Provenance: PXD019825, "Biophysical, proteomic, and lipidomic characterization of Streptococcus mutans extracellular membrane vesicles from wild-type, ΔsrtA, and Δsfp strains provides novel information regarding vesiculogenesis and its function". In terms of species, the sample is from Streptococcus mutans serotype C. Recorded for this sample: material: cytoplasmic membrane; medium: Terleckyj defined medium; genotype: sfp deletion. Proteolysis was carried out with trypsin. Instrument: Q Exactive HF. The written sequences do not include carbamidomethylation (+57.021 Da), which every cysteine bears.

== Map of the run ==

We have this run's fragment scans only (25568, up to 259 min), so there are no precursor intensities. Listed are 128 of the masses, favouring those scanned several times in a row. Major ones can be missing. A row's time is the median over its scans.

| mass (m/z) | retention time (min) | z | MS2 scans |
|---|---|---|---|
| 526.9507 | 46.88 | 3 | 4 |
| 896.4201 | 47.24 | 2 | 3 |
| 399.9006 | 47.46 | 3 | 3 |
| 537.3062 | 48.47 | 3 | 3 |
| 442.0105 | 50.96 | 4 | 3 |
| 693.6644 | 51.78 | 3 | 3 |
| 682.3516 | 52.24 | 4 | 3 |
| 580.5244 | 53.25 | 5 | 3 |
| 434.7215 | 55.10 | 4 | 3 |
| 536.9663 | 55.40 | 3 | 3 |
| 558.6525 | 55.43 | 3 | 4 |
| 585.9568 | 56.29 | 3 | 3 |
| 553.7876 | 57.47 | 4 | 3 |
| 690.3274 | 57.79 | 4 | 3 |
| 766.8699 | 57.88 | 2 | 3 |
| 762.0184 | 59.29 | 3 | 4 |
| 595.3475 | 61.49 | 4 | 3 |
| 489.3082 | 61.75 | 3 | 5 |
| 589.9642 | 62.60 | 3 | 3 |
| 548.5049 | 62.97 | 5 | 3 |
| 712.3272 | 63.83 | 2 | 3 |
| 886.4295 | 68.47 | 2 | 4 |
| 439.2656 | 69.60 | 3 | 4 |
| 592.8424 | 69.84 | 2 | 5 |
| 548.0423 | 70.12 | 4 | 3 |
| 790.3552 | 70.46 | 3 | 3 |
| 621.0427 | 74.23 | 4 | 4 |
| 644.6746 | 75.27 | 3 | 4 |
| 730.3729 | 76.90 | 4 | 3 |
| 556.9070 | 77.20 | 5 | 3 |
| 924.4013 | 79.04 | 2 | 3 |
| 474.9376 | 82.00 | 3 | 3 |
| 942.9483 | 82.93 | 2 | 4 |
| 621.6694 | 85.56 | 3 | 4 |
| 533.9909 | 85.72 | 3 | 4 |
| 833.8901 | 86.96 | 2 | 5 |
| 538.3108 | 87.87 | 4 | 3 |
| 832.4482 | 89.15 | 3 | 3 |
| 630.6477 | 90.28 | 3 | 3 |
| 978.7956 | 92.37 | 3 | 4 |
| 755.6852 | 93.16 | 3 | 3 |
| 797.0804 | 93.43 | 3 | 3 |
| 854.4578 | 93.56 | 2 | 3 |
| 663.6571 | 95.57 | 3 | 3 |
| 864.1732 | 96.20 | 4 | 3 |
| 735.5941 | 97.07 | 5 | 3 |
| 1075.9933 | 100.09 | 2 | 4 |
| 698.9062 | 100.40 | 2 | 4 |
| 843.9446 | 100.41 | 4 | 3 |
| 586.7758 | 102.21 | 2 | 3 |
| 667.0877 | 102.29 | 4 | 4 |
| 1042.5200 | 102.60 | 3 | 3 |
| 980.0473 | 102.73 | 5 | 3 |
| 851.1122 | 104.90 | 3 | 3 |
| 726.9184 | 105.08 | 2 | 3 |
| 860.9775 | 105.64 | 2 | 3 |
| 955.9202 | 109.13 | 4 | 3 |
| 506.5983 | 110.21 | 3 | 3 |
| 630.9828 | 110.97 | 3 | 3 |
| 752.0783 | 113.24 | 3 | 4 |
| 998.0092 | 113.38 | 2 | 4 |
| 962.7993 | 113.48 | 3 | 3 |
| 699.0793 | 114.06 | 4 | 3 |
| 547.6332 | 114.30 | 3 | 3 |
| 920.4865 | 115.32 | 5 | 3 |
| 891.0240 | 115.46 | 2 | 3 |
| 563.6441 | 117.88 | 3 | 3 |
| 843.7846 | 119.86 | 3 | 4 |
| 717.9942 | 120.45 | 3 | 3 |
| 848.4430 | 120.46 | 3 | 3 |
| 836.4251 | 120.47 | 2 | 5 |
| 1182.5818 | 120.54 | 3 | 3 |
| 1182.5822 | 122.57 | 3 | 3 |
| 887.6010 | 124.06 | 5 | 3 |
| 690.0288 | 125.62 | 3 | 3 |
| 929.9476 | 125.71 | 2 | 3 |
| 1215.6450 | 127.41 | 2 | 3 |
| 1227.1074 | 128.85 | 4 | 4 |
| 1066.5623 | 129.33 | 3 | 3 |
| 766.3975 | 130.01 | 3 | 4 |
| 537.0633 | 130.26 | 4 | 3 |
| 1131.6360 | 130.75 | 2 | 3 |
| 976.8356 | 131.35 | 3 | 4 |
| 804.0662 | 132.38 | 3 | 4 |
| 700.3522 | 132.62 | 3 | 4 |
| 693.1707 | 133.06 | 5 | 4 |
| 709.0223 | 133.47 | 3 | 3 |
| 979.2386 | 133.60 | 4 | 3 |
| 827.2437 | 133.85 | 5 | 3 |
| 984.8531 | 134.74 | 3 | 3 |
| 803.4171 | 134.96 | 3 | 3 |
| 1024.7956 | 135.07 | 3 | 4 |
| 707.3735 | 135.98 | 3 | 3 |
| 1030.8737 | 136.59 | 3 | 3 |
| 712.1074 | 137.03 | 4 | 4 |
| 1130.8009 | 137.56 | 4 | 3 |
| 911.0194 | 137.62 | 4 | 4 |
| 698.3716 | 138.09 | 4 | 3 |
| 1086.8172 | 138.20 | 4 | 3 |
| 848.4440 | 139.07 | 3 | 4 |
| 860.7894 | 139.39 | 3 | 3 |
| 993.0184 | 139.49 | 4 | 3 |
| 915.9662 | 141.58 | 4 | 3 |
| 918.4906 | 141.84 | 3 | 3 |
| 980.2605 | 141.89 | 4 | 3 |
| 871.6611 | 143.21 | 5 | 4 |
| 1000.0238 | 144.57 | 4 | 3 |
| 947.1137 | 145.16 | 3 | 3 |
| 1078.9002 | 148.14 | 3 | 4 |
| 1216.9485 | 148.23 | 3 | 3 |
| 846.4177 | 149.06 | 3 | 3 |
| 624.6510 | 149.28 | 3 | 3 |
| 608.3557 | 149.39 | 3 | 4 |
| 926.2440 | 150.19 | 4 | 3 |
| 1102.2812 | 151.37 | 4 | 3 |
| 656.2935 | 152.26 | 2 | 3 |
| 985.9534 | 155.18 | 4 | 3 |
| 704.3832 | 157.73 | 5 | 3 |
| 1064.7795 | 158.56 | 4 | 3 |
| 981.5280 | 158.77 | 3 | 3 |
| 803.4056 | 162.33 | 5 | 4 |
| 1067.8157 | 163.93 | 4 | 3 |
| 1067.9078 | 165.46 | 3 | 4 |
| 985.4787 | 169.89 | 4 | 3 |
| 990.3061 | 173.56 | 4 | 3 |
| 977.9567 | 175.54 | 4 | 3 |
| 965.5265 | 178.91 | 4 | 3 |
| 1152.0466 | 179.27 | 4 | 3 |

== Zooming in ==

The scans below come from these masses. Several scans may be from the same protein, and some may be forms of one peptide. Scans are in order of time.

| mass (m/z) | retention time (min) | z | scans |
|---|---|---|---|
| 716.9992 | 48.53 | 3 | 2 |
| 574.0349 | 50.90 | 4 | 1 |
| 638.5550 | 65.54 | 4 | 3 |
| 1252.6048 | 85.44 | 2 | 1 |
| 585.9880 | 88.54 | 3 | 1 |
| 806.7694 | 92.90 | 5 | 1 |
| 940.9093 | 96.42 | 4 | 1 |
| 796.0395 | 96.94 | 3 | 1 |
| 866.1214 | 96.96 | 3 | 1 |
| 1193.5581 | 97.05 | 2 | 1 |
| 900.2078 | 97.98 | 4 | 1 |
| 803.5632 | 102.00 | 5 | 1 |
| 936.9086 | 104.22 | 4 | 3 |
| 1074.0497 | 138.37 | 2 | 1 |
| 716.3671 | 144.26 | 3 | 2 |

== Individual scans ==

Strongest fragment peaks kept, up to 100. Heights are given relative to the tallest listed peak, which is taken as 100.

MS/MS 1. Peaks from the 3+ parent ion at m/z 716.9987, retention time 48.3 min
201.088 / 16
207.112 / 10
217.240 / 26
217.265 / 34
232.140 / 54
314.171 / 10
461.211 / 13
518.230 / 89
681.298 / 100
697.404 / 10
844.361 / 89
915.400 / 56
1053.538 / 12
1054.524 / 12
Marked peaks:
b2	201.09
y2	232.14
b3	314.17
y4	461.21
y5	518.23
y6	681.30
y7	844.36
y8	915.40
Best candidate: EAILKNEDGTYAYYGNDGR (90%)

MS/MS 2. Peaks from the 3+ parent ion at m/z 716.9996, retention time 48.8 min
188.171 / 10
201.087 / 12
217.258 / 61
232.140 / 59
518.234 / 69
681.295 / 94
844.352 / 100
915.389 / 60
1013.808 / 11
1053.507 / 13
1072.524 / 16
Same precursor as scan 1. Shared peaks include scan 1's b2, y2, y5, y6, y7 and y8.
Marked peaks:
b2	201.09
y2	232.14
y5	518.23
y6	681.30
y7	844.35
y8	915.39
b10-H2O	1053.51
Best candidate: EAILKNEDGTYAYYGNDGR (90%)

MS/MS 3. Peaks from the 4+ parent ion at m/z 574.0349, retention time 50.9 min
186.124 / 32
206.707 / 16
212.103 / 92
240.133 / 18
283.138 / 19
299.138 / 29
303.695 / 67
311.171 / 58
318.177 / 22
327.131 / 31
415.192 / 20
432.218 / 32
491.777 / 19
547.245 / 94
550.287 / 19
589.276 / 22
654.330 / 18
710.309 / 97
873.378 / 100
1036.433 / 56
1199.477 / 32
Marked peaks:
y2-H2O	186.12
internal PN	212.10
internal YY-CO	299.14
internal PNV	311.17
y3	318.18
internal YY	327.13
y4-NH3	415.19
y4	432.22
y5	547.25
y6	710.31
y7	873.38
y8	1036.43
Best candidate: LPNVKEIDGKYYYYDNNGK (90%)

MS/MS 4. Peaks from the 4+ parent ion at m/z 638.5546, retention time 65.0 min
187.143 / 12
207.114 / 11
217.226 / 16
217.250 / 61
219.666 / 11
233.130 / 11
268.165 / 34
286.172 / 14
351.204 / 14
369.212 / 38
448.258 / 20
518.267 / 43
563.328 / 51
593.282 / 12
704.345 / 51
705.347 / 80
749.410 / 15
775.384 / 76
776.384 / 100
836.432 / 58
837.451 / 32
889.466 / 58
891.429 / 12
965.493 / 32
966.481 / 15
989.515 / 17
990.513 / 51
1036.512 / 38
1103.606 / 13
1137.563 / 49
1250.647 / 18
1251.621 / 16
Marked peaks:
y4	563.33
internal SWYR	593.28
y5	749.41
y6	836.43
y7	965.49
y8	1036.51
y9	1137.56
y10	1250.65
Best candidate: SAQSFEHVDHYLTAESWYRPK (90%)
Probably mixed in: ATLTLAWGTANR, charge 2, m/z 637.85; its peaks: b3 286.17, y5 518.27, y6 704.35, y7 775.38, y9 989.52

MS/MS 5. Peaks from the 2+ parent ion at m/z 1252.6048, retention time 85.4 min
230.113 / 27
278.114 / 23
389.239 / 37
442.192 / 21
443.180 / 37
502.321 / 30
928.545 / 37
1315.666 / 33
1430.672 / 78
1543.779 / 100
Marked peaks:
b2	230.11
y3	389.24
b4-H2O	442.19
b4-NH3	443.18
y4	502.32
y8	928.55
y12	1315.67
y14	1543.78
Best candidate: QTTEADTDVIDDSNAANLQILEK (90%)

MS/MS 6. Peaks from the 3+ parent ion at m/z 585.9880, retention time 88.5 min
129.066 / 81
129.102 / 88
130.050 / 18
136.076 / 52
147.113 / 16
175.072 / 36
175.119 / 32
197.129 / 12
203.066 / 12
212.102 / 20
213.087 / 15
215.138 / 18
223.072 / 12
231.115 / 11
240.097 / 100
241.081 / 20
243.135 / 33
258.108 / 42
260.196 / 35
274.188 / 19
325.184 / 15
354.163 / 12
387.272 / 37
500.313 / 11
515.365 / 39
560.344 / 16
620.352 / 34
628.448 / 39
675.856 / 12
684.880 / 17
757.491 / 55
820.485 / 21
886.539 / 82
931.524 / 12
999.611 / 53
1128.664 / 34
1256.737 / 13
Marked peaks:
y1	175.12
internal LE-CO	215.14
b2-H2O	240.10
b2-NH3	241.08
internal LE	243.14
b2	258.11
y2	274.19
b3-NH3	354.16
y3	387.27
y8^2+	500.31
y4	515.37
y10-NH3^2+	620.35
y5	628.45
y11-NH3^2+	684.88
y6	757.49
y7	886.54
y8	999.61
y9	1128.66
Best candidate: EQLEQELEELKLVR (99%)

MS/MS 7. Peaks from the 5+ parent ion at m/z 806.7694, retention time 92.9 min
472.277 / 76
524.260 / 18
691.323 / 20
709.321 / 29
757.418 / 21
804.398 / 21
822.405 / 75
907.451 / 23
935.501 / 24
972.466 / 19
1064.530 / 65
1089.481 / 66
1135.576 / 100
Marked peaks:
b10-NH3^2+	524.26
b7	709.32
b8-H2O	804.40
b8	822.41
b10	1064.53
b11	1135.58
Best candidate: AANDHLSILEAWSDNDTPYLHDDGDNM(+15.99)INMDNKLR (30%) / AANDHLSILEAWSDNDTPYLHDDGDNMINM(+15.99)DNKLR (30%)

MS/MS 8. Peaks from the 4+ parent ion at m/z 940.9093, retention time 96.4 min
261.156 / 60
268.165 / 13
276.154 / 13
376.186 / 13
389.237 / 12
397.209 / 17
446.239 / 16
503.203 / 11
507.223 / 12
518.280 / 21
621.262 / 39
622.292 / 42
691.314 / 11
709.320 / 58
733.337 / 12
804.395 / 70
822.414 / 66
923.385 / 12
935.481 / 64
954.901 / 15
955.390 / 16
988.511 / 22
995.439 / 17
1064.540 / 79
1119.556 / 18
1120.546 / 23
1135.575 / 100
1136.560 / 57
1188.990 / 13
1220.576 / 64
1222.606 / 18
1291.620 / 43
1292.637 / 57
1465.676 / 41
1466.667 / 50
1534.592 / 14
Marked peaks:
y2	261.16
y3	376.19
y4	507.22
y5	621.26
b6	622.29
b7-H2O	691.31
b7	709.32
b8-H2O	804.40
b8	822.41
b9	935.48
y8	995.44
b10	1064.54
b11	1135.58
y13	1534.59
Best candidate: AANDHLSILEAWSDNDTPYLHDDGDNM(+15.99)INMDNK (90%)

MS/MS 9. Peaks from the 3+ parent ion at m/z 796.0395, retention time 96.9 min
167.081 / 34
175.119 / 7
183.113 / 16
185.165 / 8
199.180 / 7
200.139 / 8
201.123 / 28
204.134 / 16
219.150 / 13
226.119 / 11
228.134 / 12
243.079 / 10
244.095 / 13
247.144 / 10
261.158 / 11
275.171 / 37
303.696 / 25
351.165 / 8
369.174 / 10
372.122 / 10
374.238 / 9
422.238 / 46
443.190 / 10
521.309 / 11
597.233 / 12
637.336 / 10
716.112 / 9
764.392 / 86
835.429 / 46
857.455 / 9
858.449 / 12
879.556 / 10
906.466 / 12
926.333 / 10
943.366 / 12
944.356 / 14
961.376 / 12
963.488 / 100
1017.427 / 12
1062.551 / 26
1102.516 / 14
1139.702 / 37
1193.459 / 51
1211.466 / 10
Marked peaks:
a2	201.12
y2	204.13
internal VF-CO	219.15
internal VGA	228.13
internal GAD	244.10
internal VF	247.14
y5^2+	261.16
y3	275.17
b4-H2O	369.17
y4	422.24
y5	521.31
y8	764.39
y9	835.43
y10	906.47
b9-H2O	943.37
b9	961.38
y11	963.49
y12	1062.55
b11-H2O	1193.46
b11	1211.47
Best candidate: EVGTNDEDTYSIVGAAGADVFAGK (90%)

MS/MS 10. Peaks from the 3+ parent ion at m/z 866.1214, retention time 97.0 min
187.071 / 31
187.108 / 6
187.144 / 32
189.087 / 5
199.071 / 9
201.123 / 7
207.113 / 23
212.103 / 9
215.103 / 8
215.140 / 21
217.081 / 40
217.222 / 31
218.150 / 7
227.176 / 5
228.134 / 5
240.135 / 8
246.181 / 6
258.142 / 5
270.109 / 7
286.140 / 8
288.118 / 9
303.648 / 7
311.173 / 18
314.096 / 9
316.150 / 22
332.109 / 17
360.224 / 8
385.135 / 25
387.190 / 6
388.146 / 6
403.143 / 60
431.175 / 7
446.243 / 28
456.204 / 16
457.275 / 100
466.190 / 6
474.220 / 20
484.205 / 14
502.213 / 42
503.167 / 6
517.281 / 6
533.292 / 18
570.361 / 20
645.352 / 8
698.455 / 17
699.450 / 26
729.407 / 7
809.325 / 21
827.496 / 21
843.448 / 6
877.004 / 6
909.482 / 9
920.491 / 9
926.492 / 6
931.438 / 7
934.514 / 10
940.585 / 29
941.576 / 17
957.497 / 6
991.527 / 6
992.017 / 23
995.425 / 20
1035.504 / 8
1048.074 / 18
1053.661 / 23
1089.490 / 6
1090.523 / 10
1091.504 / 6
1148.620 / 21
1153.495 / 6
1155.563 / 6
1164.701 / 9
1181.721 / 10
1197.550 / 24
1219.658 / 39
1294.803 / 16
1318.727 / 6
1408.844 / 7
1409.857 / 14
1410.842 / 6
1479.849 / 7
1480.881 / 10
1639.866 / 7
Marked peaks:
b2	187.07
y2	246.18
b3-H2O	270.11
b3	288.12
internal PNV	311.17
internal DTD-H2O	314.10
internal TDV	316.15
internal DTD	332.11
y3	360.22
b4-H2O	385.14
internal DSNA	388.15
b4	403.14
internal DTDV	431.18
y4	457.28
a5	474.22
b5-H2O	484.21
b5	502.21
y5	570.36
y6	698.46
y7	827.50
y8	940.59
y18^2+	991.53
y19^2+	1048.07
y9	1053.66
y10-NH3	1164.70
y10	1181.72
y11	1294.80
y12	1408.84
Best candidate: ADTDVIDDSNAANLQILEKLPNVK (99%)

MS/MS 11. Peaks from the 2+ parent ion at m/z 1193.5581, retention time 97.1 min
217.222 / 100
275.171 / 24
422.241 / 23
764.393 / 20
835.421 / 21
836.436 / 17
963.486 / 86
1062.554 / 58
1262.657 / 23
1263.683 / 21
Same neutral mass as scan 9, in a different charge state and at about the same time. Shared peaks include that scan's y3, y4, y8, y9, y11 and y12.
Marked peaks:
y3	275.17
y4	422.24
y8	764.39
y9	835.42
y11	963.49
y12	1062.55
y14	1262.66
Best candidate: EVGTNDEDTYSIVGAAGADVFAGK (90%)

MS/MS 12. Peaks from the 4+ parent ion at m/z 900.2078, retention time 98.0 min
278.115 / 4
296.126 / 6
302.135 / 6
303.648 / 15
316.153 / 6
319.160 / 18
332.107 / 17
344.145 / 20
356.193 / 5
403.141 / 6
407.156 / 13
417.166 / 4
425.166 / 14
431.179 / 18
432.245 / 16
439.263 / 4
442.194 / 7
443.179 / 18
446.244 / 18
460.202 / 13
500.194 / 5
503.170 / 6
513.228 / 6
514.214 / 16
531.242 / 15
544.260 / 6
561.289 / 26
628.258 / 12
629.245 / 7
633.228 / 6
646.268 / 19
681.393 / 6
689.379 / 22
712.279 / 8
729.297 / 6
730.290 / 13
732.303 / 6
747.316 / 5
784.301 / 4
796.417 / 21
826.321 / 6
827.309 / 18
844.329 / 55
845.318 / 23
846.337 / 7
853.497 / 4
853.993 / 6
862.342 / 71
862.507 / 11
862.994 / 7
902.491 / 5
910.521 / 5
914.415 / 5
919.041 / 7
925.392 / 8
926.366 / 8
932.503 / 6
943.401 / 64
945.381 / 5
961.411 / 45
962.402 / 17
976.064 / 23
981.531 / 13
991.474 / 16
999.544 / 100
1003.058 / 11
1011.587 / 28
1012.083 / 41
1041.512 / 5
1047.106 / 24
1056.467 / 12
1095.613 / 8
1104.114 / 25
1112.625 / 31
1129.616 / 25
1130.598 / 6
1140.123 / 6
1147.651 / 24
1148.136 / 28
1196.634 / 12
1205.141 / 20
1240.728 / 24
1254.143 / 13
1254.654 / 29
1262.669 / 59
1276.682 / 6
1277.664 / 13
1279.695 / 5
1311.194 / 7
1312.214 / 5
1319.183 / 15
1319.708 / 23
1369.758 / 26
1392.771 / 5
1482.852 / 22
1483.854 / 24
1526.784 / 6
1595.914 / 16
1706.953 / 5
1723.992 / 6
Marked peaks:
y3-NH3	302.14
y3	319.16
internal DTD	332.11
internal IDD	344.15
internal NLQ	356.19
internal DTDV	431.18
y4	432.25
internal PNVK	439.26
b4-H2O	442.19
b4-NH3	443.18
b4	460.20
b5-H2O	513.23
b5-NH3	514.21
b5	531.24
y5-NH3	544.26
y5	561.29
b6-H2O	628.26
b6-NH3	629.25
b6	646.27
internal PNVKEI	681.39
y6	689.38
b7-H2O	729.30
b7-NH3	730.29
b7	747.32
b8-H2O	844.33
b8-NH3	845.32
y15-H2O^2+	853.50
y15-NH3^2+	853.99
b8	862.34
y15^2+	862.51
y8	902.49
y16-NH3^2+	910.52
y16^2+	919.04
b9-H2O	943.40
b9	961.41
y17^2+	976.06
y9-H2O	981.53
y9	999.54
y18-NH3^2+	1003.06
y18^2+	1011.59
y18^2+ isotope	1012.08
y19^2+	1047.11
b10-H2O	1056.47
y10-NH3	1095.61
y20^2+	1104.11
y10	1112.63
y21^2+	1147.65
y22-NH3^2+	1196.63
y22^2+	1205.14
y11	1240.73
y23-NH3^2+	1254.14
y23-NH3^2+ isotope	1254.65
y23^2+	1262.67
y12	1369.76
y13	1482.85
y13 isotope	1483.85
y14	1595.91
y15-NH3	1706.95
y15	1723.99
Best candidate: QTTEADTDVIDDSNAANLQILEKLPNVKEIDGK (99%)

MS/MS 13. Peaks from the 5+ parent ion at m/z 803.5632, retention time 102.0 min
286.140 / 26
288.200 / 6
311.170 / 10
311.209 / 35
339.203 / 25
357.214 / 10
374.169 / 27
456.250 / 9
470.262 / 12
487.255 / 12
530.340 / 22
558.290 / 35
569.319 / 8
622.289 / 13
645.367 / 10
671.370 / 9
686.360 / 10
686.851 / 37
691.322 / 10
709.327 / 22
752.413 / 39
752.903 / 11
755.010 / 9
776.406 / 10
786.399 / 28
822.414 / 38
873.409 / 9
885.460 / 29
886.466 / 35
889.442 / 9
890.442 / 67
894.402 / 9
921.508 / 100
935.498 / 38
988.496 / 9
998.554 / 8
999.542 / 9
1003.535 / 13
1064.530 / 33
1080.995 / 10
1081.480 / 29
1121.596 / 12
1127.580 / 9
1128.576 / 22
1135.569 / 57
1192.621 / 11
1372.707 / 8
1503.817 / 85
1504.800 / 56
Compared with scan 8, the neutral mass is about 253.17 Da heavier. The peaks in common include scan 8's b6, b7, b8, b9, b10 and b11.
Marked peaks:
y2	288.20
y4	530.34
b6	622.29
y5	645.37
b7-H2O	691.32
b7	709.33
y6	776.41
b8	822.41
y7-NH3	873.41
y7	890.44
y15^2+	894.40
b9	935.50
y8	1003.54
b10	1064.53
y18^2+	1081.00
b11	1135.57
Best candidate: AANDHLSILEAWSDNDTPYLHDDGDNMINMDNKLR (90%)

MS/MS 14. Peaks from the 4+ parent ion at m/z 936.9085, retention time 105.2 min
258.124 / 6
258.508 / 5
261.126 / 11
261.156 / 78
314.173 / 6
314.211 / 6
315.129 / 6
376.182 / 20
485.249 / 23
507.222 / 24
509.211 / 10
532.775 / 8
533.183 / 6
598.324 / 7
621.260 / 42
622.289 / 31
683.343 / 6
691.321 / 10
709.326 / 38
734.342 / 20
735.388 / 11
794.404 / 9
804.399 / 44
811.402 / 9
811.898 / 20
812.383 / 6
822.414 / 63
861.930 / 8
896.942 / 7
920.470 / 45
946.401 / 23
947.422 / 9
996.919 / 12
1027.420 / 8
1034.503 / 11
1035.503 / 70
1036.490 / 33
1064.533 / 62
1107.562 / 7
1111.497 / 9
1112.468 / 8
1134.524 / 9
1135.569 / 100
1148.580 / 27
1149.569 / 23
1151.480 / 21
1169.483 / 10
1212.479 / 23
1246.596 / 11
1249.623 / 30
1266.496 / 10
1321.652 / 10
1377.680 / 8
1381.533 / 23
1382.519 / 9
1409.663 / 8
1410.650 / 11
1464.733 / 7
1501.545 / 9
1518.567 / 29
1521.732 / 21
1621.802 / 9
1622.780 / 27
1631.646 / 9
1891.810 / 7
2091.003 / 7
Relative to scan 8, the neutral mass is about 16.00 Da lighter. Recurring here: scan 8's b7, b8, b10, b11, y2, y3, y4 and y5. Moved by the same mass: that scan's y13 to 1518.57.
Marked peaks:
internal AW	258.12
y2	261.16
internal LEA	314.17
y3	376.18
y4	507.22
b5	509.21
b10^2+	532.78
y5	621.26
b6	622.29
b7-H2O	691.32
b7	709.33
y6	734.34
b8-H2O	804.40
b8	822.41
y16^2+	946.40
y17^2+	996.92
b10	1064.53
b11	1135.57
y10	1151.48
y21^2+	1212.48
y11	1266.50
b12	1321.65
y12	1381.53
y13-NH3	1501.55
y13	1518.57
y16	1891.81
Best candidate: AANDHLSILEAWSDNDTPYLHDDGDNMINMDNK (99%)

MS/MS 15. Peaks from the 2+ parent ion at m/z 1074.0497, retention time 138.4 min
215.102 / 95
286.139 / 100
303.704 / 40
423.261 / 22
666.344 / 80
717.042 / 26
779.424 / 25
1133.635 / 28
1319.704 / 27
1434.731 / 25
Marked peaks:
b2	215.10
b3	286.14
y3	423.26
y6	666.34
y7	779.42
y10	1133.64
y12	1319.70
y13	1434.73
Best candidate: VDAVDNVDADLLQIAGDYLK (90%)

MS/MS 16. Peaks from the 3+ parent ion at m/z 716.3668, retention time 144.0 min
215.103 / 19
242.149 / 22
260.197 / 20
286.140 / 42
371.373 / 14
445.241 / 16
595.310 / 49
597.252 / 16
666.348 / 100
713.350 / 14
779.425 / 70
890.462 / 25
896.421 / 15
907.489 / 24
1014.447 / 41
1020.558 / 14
The same neutral mass as scan 15, in a different charge state, but 6 min later. The peaks in common include that scan's b2, b3, y6 and y7.
Marked peaks:
b2	215.10
internal LQ	242.15
y2	260.20
b3	286.14
y8-H2O^2+	445.24
y5	595.31
b6-NH3	597.25
y6	666.35
b7	713.35
y7	779.43
y8-NH3	890.46
y8	907.49
b10	1014.45
Best candidate: VDAVDNVDADLLQIAGDYLK (99%)

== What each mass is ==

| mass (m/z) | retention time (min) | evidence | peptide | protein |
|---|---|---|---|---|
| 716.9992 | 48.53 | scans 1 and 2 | EAILKNEDGTYAYYGNDGR | a variant or close relative of gtfB |
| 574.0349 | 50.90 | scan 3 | LPNVKEIDGKYYYYDNNGK | gtfB |
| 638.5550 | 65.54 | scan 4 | SAQSFEHVDHYLTAESWYRPK | gtfB |
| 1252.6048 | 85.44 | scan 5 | QTTEADTDVIDDSNAANLQILEK | gtfB |
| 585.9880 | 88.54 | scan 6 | EQLEQELEELKLVR | greA |
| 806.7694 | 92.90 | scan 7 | AANDHLSILEAWSDNDTPYLHDDGDNM(+15.99)INMDNKLR (only a guess) | gtfB, if the peptide is right |
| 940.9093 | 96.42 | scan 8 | AANDHLSILEAWSDNDTPYLHDDGDNM(+15.99)INMDNK | gtfB |
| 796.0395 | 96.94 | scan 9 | EVGTNDEDTYSIVGAAGADVFAGK | greA |
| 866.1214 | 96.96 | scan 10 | ADTDVIDDSNAANLQILEKLPNVK | gtfB |
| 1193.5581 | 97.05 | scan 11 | EVGTNDEDTYSIVGAAGADVFAGK | greA |
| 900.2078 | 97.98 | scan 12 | QTTEADTDVIDDSNAANLQILEKLPNVKEIDGK | gtfB |
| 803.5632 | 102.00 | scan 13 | AANDHLSILEAWSDNDTPYLHDDGDNMINMDNKLR | gtfB |
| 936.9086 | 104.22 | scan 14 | AANDHLSILEAWSDNDTPYLHDDGDNMINMDNK | gtfB |
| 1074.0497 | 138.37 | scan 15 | VDAVDNVDADLLQIAGDYLK | gtfB (or a close relative) |
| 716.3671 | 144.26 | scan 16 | VDAVDNVDADLLQIAGDYLK | gtfB (or a close relative) |

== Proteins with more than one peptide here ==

- Scans 1, 2, 3, 4, 5, 8, 10, 12, 13, 14, 15 and 16: 9 peptides of Glucosyltransferase-I (gtfB, P08987) or of its close relatives. Scan 7 may belong here too.
- Scans 6, 9 and 11: 2 peptides of Transcription elongation factor GreA (greA, Q8DSP7). These scans cover residues 14-27 and 97-120 of its 160 residues.